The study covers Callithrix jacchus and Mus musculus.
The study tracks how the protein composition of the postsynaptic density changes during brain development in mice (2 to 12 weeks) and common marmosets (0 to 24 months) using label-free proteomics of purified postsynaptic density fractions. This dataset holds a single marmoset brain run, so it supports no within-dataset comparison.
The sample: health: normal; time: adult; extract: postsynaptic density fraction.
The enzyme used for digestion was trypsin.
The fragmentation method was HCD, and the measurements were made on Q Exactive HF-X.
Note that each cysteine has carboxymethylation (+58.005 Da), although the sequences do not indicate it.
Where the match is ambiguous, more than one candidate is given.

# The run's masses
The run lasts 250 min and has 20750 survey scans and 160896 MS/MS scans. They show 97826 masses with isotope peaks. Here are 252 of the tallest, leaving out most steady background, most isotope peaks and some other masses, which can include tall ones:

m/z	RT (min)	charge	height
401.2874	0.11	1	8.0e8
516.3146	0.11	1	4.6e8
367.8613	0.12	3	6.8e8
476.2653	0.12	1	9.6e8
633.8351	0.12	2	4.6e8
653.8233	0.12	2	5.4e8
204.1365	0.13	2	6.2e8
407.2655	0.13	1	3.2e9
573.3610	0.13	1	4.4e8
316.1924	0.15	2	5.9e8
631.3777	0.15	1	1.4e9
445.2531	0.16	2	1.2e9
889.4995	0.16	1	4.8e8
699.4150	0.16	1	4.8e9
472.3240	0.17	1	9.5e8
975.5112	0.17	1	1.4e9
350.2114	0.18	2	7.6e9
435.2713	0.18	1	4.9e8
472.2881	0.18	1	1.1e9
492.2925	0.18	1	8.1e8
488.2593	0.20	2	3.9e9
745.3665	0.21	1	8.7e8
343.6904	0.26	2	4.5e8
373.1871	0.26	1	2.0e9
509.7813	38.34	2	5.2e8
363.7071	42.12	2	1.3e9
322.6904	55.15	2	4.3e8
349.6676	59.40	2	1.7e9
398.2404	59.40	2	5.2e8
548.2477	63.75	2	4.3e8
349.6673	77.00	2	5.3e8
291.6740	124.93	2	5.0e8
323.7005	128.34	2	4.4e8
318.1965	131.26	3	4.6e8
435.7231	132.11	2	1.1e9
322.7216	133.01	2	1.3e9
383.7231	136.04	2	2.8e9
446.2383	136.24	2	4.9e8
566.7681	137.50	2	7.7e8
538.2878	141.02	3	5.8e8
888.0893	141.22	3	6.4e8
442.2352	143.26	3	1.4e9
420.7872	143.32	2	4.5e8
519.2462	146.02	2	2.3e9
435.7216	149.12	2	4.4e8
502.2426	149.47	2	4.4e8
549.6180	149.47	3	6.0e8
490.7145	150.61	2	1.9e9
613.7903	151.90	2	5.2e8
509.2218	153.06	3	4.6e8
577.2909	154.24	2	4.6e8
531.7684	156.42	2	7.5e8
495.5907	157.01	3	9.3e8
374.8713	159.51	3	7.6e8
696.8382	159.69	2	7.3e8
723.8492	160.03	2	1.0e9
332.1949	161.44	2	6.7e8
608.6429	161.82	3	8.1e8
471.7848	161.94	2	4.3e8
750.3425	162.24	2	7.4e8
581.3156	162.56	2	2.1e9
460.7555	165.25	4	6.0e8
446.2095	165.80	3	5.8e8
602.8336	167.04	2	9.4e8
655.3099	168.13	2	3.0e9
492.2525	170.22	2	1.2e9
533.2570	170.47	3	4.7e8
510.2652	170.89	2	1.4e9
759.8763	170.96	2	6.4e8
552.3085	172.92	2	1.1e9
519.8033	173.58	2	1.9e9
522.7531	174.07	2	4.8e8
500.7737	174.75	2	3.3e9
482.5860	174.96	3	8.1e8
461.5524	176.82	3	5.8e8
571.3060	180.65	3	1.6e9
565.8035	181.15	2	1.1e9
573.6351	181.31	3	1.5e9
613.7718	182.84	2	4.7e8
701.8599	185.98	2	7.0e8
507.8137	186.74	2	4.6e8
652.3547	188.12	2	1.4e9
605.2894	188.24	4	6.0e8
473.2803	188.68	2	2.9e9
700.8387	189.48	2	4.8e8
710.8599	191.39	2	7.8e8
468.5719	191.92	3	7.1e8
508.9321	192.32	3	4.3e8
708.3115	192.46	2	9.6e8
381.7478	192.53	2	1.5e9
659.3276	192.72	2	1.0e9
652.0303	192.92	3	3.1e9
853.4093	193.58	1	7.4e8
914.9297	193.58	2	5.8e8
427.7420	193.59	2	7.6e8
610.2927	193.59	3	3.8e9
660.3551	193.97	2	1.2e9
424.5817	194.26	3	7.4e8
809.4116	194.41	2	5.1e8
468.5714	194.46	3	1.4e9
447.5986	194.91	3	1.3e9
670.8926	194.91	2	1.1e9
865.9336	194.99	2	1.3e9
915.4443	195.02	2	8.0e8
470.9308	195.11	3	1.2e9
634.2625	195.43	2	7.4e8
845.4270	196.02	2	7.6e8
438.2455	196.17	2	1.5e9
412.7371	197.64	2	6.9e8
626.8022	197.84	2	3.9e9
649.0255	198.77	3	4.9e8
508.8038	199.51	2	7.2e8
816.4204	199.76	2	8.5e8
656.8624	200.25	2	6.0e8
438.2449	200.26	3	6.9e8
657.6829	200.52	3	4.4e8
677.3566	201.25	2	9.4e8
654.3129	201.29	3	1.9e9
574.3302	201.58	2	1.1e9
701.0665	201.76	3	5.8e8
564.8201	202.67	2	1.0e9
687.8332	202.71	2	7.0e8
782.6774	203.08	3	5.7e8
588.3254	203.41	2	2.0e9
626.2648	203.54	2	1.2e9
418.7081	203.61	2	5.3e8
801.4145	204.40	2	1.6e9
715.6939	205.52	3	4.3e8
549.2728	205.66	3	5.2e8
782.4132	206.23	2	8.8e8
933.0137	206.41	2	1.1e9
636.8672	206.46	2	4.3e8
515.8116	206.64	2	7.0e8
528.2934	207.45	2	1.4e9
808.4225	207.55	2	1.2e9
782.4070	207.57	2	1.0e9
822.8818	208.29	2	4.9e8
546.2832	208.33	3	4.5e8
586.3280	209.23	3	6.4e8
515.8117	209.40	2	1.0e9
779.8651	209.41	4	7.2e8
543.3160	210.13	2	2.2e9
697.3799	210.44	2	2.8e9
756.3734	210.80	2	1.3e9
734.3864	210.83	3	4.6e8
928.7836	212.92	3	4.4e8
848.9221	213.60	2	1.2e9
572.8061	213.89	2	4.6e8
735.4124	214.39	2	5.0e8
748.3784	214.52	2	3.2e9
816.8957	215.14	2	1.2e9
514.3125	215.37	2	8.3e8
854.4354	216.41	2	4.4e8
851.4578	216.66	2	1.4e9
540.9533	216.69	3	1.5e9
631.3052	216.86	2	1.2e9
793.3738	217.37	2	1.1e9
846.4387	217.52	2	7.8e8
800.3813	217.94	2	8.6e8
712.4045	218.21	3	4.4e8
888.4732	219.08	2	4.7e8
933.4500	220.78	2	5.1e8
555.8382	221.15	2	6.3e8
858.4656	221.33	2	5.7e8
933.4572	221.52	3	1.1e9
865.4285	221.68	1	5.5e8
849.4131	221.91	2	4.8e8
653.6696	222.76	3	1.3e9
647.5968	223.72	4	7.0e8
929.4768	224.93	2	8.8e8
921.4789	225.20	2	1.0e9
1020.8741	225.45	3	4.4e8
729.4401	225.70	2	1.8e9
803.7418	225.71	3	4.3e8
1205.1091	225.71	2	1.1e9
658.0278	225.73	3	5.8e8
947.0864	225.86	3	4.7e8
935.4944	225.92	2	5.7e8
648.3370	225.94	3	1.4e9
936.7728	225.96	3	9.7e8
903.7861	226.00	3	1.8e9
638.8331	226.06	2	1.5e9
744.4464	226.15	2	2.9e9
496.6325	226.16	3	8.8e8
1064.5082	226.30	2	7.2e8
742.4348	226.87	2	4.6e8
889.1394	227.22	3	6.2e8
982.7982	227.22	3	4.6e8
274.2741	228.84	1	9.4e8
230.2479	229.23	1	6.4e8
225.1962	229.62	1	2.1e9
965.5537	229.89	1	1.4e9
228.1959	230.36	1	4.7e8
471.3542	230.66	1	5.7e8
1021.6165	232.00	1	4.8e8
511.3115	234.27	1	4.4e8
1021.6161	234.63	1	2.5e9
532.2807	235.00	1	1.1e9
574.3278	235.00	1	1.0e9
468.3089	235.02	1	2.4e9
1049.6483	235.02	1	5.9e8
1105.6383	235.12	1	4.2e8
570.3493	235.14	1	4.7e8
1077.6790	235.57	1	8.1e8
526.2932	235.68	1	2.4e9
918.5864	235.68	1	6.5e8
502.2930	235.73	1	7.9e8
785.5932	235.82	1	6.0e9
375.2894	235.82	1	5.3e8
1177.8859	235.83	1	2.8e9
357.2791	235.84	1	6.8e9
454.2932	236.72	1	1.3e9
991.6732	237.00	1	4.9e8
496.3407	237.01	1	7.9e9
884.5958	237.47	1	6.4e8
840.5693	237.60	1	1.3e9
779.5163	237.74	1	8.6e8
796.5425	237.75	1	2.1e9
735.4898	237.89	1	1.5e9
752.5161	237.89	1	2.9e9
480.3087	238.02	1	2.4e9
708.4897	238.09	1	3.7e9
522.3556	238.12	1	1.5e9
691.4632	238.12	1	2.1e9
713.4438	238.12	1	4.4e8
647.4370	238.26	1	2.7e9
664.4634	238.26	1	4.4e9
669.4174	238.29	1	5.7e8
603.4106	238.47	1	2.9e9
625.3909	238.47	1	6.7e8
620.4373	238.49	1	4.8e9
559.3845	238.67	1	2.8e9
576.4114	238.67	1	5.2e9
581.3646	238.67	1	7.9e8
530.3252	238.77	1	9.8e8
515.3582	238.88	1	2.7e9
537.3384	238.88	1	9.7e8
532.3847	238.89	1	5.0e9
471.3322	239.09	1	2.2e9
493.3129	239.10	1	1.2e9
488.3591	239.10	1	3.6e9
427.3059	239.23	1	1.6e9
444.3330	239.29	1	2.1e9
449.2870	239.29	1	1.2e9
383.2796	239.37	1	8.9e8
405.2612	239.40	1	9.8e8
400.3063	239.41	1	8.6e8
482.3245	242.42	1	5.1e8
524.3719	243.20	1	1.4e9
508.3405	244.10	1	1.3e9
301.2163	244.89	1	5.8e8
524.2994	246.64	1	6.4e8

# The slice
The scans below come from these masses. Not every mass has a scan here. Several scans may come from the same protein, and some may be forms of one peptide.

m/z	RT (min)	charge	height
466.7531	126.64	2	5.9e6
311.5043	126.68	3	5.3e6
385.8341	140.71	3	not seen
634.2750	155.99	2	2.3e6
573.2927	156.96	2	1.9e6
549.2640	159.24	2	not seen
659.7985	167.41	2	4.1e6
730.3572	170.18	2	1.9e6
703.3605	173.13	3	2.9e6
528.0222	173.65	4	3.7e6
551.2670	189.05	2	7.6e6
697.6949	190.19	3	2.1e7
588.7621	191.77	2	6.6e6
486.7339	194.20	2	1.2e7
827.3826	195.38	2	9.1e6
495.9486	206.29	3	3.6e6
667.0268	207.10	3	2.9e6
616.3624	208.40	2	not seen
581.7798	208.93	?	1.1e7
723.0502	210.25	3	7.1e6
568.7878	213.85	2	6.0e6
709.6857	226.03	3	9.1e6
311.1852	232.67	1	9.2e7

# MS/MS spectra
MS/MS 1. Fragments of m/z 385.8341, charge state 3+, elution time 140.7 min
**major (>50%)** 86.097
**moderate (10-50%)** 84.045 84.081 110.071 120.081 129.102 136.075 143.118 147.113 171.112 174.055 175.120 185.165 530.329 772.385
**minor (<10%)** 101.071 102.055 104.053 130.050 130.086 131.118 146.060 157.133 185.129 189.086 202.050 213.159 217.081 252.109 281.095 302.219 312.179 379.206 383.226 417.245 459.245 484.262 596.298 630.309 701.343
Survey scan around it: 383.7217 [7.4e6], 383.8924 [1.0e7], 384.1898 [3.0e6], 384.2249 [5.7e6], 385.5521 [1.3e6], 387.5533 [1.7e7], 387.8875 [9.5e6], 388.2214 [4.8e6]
Potential peptides:
* SEFCFHTAR | 30%
* ESSQEGSTSDK at M+1 | 10%
* something unlisted | 60%
Different peptides fit this precursor.
From: Glutaryl-CoA dehydrogenase, mitochondrial (GCDH, F7IF96), if the peptide is right
Interpreted peaks (first sequence):
  175.12 y1+ +R
  484.26 y4+ +HTA
  217.08 b2+ +SE
  189.09 a2+
  84.05 imm(E-H2O)
  102.06 imm(E)
  110.07 imm(H)
  120.08 imm(F)

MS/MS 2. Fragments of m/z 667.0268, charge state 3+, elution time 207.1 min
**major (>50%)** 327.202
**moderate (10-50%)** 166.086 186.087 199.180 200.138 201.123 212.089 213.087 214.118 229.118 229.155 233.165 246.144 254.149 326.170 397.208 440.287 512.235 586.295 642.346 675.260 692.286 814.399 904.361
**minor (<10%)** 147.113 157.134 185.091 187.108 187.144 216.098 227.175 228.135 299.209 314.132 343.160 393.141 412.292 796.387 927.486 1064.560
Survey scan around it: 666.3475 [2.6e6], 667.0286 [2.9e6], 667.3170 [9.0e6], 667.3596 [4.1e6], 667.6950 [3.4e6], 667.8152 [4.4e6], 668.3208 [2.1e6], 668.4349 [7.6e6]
Potential peptides:
* LLPDTPNALHILDGPEQR | 90%
From: Phosphatidylinositol 4-phosphate 5-kinase-like protein 1 (PIP5KL1, F6ZJD2)
Interpreted peaks:
  586.30 y5+
  814.40 y7+ +LD
  927.49 y8+ +I
  1064.56 y9+ +H
  227.18 b2+ +LL
  796.39 y7-H2O+
  199.18 a2+

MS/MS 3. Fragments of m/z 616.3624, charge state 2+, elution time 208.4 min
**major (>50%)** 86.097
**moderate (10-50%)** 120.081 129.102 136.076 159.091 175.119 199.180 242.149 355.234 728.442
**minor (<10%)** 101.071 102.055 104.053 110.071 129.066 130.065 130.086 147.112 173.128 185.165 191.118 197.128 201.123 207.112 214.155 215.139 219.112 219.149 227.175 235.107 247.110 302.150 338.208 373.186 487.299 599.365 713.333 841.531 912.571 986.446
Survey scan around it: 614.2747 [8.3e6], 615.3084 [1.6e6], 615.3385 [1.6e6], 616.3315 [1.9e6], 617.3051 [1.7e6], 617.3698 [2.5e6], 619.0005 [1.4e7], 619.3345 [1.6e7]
Potential peptides:
* AFTALLQAGLAR | 99%
From: Phosphatidylglycerophosphatase and protein-tyrosine phosphatase 1 (PTPMT1, F6YX52)
Interpreted peaks:
  175.12 y1+ +R
  487.30 y5+
  728.44 y7+ +LQ
  841.53 y8+ +L
  912.57 y9+ +A
  219.11 b2+ +AF
  302.15 b3-H2O+
  373.19 b4-H2O+
  191.12 a2+
  129.07 int. AG
  199.18 int. LL-CO
  214.16 int. LQ-CO
  227.18 int. LL
  242.15 int. LQ
  355.23 int. LLQ
  86.10 imm(L/I)
  101.07 imm(Q)
  120.08 imm(F)

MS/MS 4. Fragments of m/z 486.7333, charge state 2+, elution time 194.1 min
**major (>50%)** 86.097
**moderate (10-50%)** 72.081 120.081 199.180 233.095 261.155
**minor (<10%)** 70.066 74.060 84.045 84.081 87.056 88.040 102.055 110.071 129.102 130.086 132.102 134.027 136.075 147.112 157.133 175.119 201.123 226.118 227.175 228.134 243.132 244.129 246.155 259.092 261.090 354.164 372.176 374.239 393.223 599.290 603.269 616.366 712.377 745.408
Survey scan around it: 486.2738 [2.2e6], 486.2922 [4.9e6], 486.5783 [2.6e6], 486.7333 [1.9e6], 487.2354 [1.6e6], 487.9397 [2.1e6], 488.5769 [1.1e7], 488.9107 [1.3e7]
Potential peptides:
* CVLNFYR | 80%
* something unlisted | 20%
From: A-type voltage-gated potassium channel KCND3 (Kcnd3, Q9Z0V1, Mus musculus), if the peptide is right
Interpreted peaks:
  175.12 y1+ +R
  599.29 y4+ +NFY
  712.38 y5+ +L
  261.09 b2+ +CV
  134.03 a1+
  233.10 a2+
  228.13 int. LN
  72.08 imm(V)
  86.10 imm(L/I)
  87.06 imm(N)
  120.08 imm(F)
  136.08 imm(Y)

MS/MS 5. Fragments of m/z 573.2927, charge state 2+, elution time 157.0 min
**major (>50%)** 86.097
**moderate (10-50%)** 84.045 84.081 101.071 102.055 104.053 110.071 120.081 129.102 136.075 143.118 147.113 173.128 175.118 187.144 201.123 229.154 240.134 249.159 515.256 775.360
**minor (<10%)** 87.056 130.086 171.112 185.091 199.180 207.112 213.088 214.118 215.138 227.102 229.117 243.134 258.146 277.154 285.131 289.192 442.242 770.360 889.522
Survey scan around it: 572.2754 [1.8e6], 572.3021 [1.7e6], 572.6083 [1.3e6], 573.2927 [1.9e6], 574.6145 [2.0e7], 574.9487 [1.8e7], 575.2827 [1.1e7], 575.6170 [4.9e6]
Potential peptides: no reliable match

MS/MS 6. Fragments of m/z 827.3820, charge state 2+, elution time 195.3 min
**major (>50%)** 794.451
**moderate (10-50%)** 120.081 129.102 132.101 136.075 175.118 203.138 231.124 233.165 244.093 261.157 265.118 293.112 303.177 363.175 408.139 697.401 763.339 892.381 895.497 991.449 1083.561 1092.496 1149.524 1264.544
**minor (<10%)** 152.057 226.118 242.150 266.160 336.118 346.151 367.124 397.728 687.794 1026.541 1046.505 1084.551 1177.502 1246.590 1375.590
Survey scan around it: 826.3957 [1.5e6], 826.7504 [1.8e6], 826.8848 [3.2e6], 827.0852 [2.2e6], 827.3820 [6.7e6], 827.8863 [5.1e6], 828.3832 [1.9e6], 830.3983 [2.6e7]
Potential peptides:
* FLQDGTVEGCLEQR at M+1 | 98%
From: C2 domain-containing protein 5 (C2CD5, A0A5F4VT06)
Interpreted peaks:
  175.12 y1+ +R
  303.18 y2+ +Q
  763.34 y6+
  892.38 y7+ +E
  991.45 y8+ +V
  1092.50 y9+ +T
  1149.52 y10+ +G
  1264.54 y11+ +D
  261.16 b2+ +FL
  687.79 y12-H2O++
  233.17 a2+
  242.15 int. LQ
  244.09 int. QD
  120.08 imm(F)
Apparently also in the isolation window: YEDYGMTPPAGPLSR, 2+, precursor 827.38. Ions: b2+ 293.11, b3+ 408.14, y7+ 697.40, y8+ 794.45, y9+ 895.50, y10+ 1026.54, y11+ 1083.56

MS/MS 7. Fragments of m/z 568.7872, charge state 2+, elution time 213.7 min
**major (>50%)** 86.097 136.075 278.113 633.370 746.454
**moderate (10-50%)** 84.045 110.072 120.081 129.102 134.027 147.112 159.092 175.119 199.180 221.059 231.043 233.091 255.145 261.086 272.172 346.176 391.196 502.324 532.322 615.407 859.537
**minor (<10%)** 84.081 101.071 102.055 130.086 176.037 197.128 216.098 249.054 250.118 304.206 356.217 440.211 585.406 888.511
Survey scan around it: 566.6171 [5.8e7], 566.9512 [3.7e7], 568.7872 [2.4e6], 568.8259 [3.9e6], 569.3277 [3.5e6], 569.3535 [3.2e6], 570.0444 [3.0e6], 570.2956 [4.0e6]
Potential peptides:
* CSSWIELIK | 99%
From: C2 domain-containing protein 5 (C2CD5, A0A5F4VT06)
Interpreted peaks:
  147.11 y1+ +K
  502.32 y4+ +ELI
  615.41 y5+ +I
  888.51 y7+ +SW
  249.05 b2+ +CS
  129.10 y1-H2O+
  130.09 y1-NH3+
  231.04 b2-H2O+
  134.03 a1+
  221.06 a2+
  356.22 int. IEL
  84.05 imm(E-H2O)
  84.08 imm(K-NH3)
  86.10 imm(L/I)
  102.06 imm(E)
  159.09 imm(W)
Apparently also in the isolation window: YNIITFLPR, 2+, precursor 568.83. Ions: y1+ 175.12, y2+ 272.17, b2+ 278.11, b3+ 391.20, y4+ 532.32, y5+ 633.37, y6+ 746.45, y7+ 859.54

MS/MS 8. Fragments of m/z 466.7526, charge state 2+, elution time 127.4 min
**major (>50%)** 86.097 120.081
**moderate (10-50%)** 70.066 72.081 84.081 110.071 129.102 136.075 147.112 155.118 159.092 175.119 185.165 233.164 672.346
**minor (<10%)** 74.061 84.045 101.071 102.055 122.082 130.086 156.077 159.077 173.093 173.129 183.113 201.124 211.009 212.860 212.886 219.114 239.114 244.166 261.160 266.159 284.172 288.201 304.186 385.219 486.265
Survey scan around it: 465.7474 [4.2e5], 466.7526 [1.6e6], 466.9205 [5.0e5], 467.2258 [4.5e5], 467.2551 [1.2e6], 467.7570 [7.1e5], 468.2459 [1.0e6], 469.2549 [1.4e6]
Potential peptides:
* FIWTTHK | 99%
From: NADH dehydrogenase [ubiquinone] 1 alpha subcomplex subunit 12 (NDUFA12, A0A5F4VZP2)
Interpreted peaks:
  147.11 y1+ +K
  284.17 y2+ +H
  385.22 y3+ +T
  486.27 y4+ +T
  672.35 y5+ +W
  261.16 b2+ +FI
  129.10 y1-H2O+
  130.09 y1-NH3+
  266.16 y2-H2O+
  233.16 a2+
  239.11 int. TH
  74.06 imm(T)
  84.08 imm(K-NH3)
  86.10 imm(L/I)
  110.07 imm(H)
  120.08 imm(F)
  159.09 imm(W)

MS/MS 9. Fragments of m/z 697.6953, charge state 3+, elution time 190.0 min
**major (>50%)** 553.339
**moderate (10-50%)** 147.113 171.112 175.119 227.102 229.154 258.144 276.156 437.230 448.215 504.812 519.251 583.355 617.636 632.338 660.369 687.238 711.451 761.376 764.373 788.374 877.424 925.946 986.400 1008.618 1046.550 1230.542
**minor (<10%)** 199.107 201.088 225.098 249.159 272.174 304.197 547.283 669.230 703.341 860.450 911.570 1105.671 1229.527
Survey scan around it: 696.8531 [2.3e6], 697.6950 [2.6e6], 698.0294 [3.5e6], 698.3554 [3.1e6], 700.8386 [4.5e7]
Potential peptides:
* WLHSMTDDPPTVKPLTPR | 90%
From: NADH dehydrogenase [ubiquinone] 1 alpha subcomplex subunit 12 (NDUFA12, A0A5F4VZP2)
Interpreted peaks:
  175.12 y1+ +R
  272.17 y2+ +P
  583.36 y5+ +PLT
  711.45 y6+ +K
  911.57 y8+ +TV
  1008.62 y9+ +P
  504.81 y9++
  1105.67 y10+ +P
  553.34 y10++
  437.23 b3+ +WLH
  986.40 b8+
  171.11 int. PT-CO
  199.11 int. PT
  225.10 int. HS

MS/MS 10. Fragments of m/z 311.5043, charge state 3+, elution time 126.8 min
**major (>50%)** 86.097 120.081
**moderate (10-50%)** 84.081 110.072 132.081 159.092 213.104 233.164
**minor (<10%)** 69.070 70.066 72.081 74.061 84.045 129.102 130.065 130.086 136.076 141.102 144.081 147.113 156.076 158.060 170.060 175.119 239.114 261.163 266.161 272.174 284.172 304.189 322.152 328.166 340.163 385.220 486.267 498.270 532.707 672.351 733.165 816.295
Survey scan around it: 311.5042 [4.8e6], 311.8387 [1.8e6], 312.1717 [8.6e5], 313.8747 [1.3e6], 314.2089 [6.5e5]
Same neutral mass as scan 8, at another charge. The peaks in common include scan 8's b2+, y1+, y2+, y3+, y4+ and y5+.
Potential peptides:
* FIWTTHK | 99%
From: NADH dehydrogenase [ubiquinone] 1 alpha subcomplex subunit 12 (NDUFA12, A0A5F4VZP2)
Interpreted peaks:
  147.11 y1+ +K
  74.06 y1++
  284.17 y2+ +H
  385.22 y3+ +T
  486.27 y4+ +T
  672.35 y5+ +W
  261.16 b2+ +FI
  129.10 y1-H2O+
  130.09 y1-NH3+
  266.16 y2-H2O+
  328.17 y5-NH3++
  233.16 a2+
  239.11 int. TH
  322.15 int. TTH-H2O
  340.16 int. TTH
  84.08 imm(K-NH3)
  86.10 imm(L/I)
  110.07 imm(H)
  120.08 imm(F)
  159.09 imm(W)

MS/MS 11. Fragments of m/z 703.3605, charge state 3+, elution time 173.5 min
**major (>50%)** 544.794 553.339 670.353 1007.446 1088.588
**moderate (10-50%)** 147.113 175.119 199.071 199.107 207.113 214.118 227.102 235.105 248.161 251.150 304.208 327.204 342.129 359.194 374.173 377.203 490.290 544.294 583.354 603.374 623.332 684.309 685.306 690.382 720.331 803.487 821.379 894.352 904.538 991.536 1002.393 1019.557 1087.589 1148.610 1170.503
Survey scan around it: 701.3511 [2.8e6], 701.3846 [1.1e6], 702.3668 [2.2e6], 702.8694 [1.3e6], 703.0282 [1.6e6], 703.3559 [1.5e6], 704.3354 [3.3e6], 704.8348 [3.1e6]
Potential peptides:
* WLHSM(ox)TDDPPTVKPLTPR at M+1 | 55%
* something unlisted | 45%
From: NADH dehydrogenase [ubiquinone] 1 alpha subcomplex subunit 12 (NDUFA12, A0A5F4VZP2), if the peptide is right
Interpreted peaks:
  175.12 y1+ +R
  583.35 y5+
  553.34 y10++
  1002.39 b8+

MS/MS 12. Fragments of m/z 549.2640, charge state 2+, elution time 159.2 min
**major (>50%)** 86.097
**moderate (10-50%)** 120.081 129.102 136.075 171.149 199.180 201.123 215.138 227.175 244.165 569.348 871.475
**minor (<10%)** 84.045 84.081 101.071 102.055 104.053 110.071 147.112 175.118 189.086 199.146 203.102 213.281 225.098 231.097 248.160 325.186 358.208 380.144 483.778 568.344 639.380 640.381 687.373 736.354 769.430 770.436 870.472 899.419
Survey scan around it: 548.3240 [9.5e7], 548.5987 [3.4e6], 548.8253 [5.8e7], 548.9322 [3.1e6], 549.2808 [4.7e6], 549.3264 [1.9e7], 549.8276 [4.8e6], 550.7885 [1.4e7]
Potential peptides:
* TIM(ox)DTLMEK | 80%
* TIMDTLM(ox)EK | 10%
Same sequence; the site is what is uncertain.
From: Adhesion G-protein coupled receptor F2 (Adgrf2, E9Q4J9, Mus musculus)
Interpreted peaks (first sequence):
  147.11 y1+ +K
  736.35 y6+
  215.14 b2+ +TI
  129.10 y1-H2O+
  84.05 imm(E-H2O)
  84.08 imm(K-NH3)
  86.10 imm(L/I)
  102.06 imm(E)
  104.05 imm(M)

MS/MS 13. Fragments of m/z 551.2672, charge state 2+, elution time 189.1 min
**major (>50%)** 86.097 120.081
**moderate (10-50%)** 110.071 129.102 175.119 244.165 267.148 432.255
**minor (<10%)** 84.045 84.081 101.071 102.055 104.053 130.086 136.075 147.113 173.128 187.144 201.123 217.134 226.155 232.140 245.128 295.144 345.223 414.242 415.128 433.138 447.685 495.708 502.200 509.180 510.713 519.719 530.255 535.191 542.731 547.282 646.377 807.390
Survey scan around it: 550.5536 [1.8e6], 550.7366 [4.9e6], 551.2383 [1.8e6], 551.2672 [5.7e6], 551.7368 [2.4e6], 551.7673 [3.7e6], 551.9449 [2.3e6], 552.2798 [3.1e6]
Potential peptides:
* FFCTTSIPK | 99%
From: C2 domain-containing protein 5 (C2CD5, A0A5F4VT06)
Interpreted peaks:
  147.11 y1+ +K
  244.17 y2+ +P
  646.38 y6+
  807.39 y7+ +C
  295.14 b2+ +FF
  129.10 y1-H2O+
  130.09 y1-NH3+
  226.16 y2-H2O+
  267.15 a2+
  173.13 int. SI-CO
  201.12 int. SI
  84.08 imm(K-NH3)
  86.10 imm(L/I)
  120.08 imm(F)

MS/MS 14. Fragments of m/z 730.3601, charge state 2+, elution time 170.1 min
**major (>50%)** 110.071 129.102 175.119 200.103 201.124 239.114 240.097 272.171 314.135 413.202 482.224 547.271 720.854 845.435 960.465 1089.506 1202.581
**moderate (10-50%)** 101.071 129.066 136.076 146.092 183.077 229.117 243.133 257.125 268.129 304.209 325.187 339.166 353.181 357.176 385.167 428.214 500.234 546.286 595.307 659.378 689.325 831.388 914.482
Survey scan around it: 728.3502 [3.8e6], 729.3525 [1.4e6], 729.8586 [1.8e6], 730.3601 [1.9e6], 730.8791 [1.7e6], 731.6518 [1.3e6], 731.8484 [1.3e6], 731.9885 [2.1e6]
Potential peptides:
* QQIEDGEIEIER at M+1 | 99%
From: Ras protein specific guanine nucleotide releasing factor 1 (RASGRF1, U3CG96)
Interpreted peaks:
  175.12 y1+ +R
  546.29 y4+ +EIE
  659.38 y5+ +I
  845.44 y7+ +GE
  960.47 y8+ +D
  1089.51 y9+ +E
  1202.58 y10+ +I
  257.13 b2+ +QQ
  239.11 b2-H2O+
  240.10 b2-NH3+
  353.18 b3-NH3+
  482.22 b4-NH3+
  101.07 a1+
  720.85 prec-H2O++

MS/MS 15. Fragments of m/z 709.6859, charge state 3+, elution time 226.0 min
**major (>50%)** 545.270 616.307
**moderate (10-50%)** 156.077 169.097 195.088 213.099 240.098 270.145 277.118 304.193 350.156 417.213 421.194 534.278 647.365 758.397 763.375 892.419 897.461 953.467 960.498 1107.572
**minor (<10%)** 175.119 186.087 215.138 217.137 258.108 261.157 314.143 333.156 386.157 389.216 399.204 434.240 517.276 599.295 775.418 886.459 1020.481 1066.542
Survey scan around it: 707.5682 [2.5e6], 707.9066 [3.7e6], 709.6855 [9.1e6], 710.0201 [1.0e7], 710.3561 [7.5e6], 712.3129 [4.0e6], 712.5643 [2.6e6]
Potential peptides:
* MIIEGCEILLDTSQTFVR at M+1 | 60%
* something unlisted | 40%
From: Ras protein specific guanine nucleotide releasing factor 1 (RASGRF1, U3CG96), if the peptide is right
Interpreted peaks:
  175.12 y1+ +R
  953.47 y8+
  1066.54 y9+ +L
  217.14 a2+

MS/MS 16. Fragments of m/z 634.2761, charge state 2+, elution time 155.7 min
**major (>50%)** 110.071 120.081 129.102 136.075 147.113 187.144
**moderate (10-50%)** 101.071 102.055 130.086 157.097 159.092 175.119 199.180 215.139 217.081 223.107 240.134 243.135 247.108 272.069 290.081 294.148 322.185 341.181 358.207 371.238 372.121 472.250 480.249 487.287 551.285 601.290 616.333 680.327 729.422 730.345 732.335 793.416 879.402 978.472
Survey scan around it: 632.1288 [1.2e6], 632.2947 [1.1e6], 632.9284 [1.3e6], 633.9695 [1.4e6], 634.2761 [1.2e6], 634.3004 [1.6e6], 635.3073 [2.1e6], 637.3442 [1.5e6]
Potential peptides:
* QCVFMENPNK | 99%
From: C2 domain-containing protein 5 (C2CD5, A0A5F4VT06)
Interpreted peaks:
  147.11 y1+ +K
  358.21 y3+ +PN
  472.25 y4+ +N
  601.29 y5+ +E
  732.34 y6+ +M
  879.40 y7+ +F
  978.47 y8+ +V
  290.08 b2+ +QC
  129.10 y1-H2O+
  130.09 y1-NH3+
  341.18 y3-NH3+
  272.07 b2-H2O+
  372.12 b3-NH3+
  101.07 a1+
  102.06 imm(E)
  120.08 imm(F)

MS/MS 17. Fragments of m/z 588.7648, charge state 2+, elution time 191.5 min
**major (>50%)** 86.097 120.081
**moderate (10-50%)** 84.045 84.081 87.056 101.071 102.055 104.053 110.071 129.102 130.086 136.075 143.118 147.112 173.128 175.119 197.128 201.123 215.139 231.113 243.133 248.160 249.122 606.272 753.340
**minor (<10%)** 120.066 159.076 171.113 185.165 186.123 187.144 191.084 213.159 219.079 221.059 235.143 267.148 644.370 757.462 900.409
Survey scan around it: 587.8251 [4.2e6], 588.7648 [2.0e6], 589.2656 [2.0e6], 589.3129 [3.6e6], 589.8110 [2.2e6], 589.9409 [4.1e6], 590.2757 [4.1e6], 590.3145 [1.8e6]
Potential peptides:
* EFFFNEDTK | 99%
From: A-type voltage-gated potassium channel KCND3 (Kcnd3, Q9Z0V1, Mus musculus)
Interpreted peaks:
  147.11 y1+ +K
  248.16 y2+ +T
  606.27 y5+ +NED
  753.34 y6+ +F
  900.41 y7+ +F
  129.10 y1-H2O+
  130.09 y1-NH3+
  102.06 a1+
  249.12 a2+
  84.05 imm(E-H2O)
  84.08 imm(K-NH3)
  87.06 imm(N)
  120.08 imm(F)

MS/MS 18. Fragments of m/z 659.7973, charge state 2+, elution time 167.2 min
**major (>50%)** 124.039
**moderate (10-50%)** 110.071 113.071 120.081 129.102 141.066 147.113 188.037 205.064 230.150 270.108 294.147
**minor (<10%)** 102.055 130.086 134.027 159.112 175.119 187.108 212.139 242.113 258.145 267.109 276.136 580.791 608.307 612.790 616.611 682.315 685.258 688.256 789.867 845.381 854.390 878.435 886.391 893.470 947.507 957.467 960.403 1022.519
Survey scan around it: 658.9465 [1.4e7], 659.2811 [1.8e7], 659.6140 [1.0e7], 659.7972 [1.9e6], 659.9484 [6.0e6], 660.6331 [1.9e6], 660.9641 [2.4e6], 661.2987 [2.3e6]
Potential peptides:
* ATSVDYSSFADR | 70%
* VSTGEVM(ox)DYSSK | 15%
Different peptides fit this precursor.
From: C2 domain-containing protein 5 (C2CD5, A0A5F4VT06), if the peptide is right
Interpreted peaks (first sequence):
  175.12 y1+ +R
  682.32 y6+
  845.38 y7+ +Y
  960.40 y8+ +D
  242.11 b3-H2O+
  120.08 imm(F)

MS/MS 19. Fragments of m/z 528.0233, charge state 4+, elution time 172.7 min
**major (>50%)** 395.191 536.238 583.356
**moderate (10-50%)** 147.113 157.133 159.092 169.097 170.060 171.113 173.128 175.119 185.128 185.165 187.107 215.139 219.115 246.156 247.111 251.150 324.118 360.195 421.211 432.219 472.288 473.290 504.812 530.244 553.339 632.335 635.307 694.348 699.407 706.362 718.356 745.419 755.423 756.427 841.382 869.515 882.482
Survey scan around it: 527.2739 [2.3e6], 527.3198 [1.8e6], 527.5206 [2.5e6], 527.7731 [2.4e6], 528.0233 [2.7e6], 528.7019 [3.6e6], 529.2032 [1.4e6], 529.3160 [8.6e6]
Potential peptides:
* WLHSM(ox)TDDPPTVKPLTPR at M+2 | 80%
* something unlisted | 20%
From: NADH dehydrogenase [ubiquinone] 1 alpha subcomplex subunit 12 (NDUFA12, A0A5F4VZP2), if the peptide is right
Interpreted peaks:
  175.12 y1+ +R
  583.36 y5+
  504.81 y9++
  553.34 y10++ +P
  219.12 b3++ +WLH
  159.09 imm(W)

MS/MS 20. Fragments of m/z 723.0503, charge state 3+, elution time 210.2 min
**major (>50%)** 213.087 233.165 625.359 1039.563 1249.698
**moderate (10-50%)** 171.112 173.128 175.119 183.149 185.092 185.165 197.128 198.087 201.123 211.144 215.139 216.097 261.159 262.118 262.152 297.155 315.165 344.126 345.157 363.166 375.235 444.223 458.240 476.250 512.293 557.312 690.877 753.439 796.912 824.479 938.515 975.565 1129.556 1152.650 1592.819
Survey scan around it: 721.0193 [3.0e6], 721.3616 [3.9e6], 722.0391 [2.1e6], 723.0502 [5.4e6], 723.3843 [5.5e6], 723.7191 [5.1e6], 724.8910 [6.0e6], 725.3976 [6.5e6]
Potential peptides:
* IFNTVPDMPLTNAQLHLSR | 99%
From: Rho GTPase-activating protein 26 (ARHGAP26, A0A8J8YN80)
Interpreted peaks:
  175.12 y1+ +R
  262.15 y2+ +S
  375.24 y3+ +L
  512.29 y4+ +H
  753.44 y6+ +QL
  824.48 y7+ +A
  938.52 y8+ +N
  1039.56 y9+ +T
  1152.65 y10+ +L
  1249.70 y11+ +P
  625.36 y11++
  690.88 y12++ +M
  1592.82 y14+ +PD
  796.91 y14++
  261.16 b2+ +IF
  476.25 b4+ +NT
  458.24 b4-H2O+
  557.31 b5-H2O+
  233.17 a2+
  173.13 int. TV-CO
  183.15 int. PL-CO
  185.09 int. PD-CO
  197.13 int. VP
  198.09 int. NT-H2O
  201.12 int. TV
  211.14 int. PL
  213.09 int. PD
  215.14 int. LT
  216.10 int. NT
  262.12 int. FN
  297.16 int. NTV-H2O
  315.17 int. NTV
  344.13 int. PDM
  345.16 int. FNT-H2O
  363.17 int. FNT

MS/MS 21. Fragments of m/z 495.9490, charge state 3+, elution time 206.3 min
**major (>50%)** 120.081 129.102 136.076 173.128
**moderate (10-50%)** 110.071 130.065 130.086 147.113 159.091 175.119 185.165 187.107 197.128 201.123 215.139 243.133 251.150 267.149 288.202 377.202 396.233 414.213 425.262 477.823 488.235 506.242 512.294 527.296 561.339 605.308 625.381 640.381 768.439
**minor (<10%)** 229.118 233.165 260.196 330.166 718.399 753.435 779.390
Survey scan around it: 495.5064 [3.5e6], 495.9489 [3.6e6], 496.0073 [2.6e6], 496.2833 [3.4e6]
Potential peptides:
* YLHLLQIVETEK | 99%
From: Ras protein specific guanine nucleotide releasing factor 1 (RASGRF1, U3CG96)
Interpreted peaks:
  147.11 y1+ +K
  377.20 y3+ +TE
  506.24 y4+ +E
  605.31 y5+ +V
  718.40 y6+ +I
  414.21 b3+ +YLH
  527.30 b4+ +L
  640.38 b5+ +L
  768.44 b6+ +Q
  129.10 y1-H2O+
  130.09 y1-NH3+
  488.24 y4-H2O+
  330.17 int. VET
  110.07 imm(H)
  136.08 imm(Y)
Apparently also in the isolation window: ISIEMHGTLEDQLSHLR, 4+, precursor 495.51. Ions: y1+ 175.12, b2+ 201.12, y2+ 288.20, y3+ 425.26, y4+ 512.29, y5+ 625.38, y6+ 753.44

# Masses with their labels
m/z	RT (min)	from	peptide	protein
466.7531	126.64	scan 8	FIWTTHK	NDUFA12
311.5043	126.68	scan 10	FIWTTHK	NDUFA12
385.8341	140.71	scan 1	SEFCFHTAR (only a guess)	GCDH, if the peptide is right
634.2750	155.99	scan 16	QCVFMENPNK	C2CD5
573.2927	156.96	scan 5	not assigned	-
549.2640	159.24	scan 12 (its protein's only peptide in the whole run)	TIM(ox)DTLMEK (site uncertain)	Adgrf2 (rests on one peptide)
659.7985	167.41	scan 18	ATSVDYSSFADR (uncertain)	C2CD5, if the peptide is right
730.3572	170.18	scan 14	QQIEDGEIEIER at M+1	RASGRF1
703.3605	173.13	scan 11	WLHSM(ox)TDDPPTVKPLTPR at M+1 (uncertain)	NDUFA12, if the peptide is right
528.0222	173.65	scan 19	WLHSM(ox)TDDPPTVKPLTPR at M+2 (uncertain)	NDUFA12, if the peptide is right
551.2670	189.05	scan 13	FFCTTSIPK	C2CD5
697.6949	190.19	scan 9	WLHSMTDDPPTVKPLTPR	NDUFA12
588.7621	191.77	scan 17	EFFFNEDTK	Kcnd3
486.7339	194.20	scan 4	CVLNFYR (uncertain)	Kcnd3, if the peptide is right
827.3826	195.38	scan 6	FLQDGTVEGCLEQR at M+1	C2CD5
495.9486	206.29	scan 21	YLHLLQIVETEK	RASGRF1
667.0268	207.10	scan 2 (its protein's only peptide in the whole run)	LLPDTPNALHILDGPEQR	PIP5KL1 (rests on one peptide)
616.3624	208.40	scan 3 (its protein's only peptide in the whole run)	AFTALLQAGLAR	PTPMT1 (rests on one peptide)
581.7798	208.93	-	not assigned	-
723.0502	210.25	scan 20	IFNTVPDMPLTNAQLHLSR	ARHGAP26
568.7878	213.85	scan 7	CSSWIELIK	C2CD5
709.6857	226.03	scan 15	MIIEGCEILLDTSQTFVR at M+1 (uncertain)	RASGRF1, if the peptide is right
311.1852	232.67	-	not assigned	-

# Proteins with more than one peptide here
- Scans 6, 7, 13 and 16: 4 peptides of C2 domain-containing protein 5 (C2CD5, A0A5F4VT06). These scans cover residues 146-154, 504-517, 938-946 and 1061-1070 of its 1114 residues. Scan 18 may belong here too.
- Scans 8, 9 and 10: 2 peptides of NADH dehydrogenase [ubiquinone] 1 alpha subcomplex subunit 12 (NDUFA12, A0A5F4VZP2). These scans cover residues 148-165 and 167-173 of its 204 residues. Scans 11 and 19 may belong here too.
- Scans 14 and 21: 2 peptides of Ras protein specific guanine nucleotide releasing factor 1 (RASGRF1, U3CG96). These scans cover residues 143-154 and 162-173 of its 1262 residues. Scan 15 may belong here too.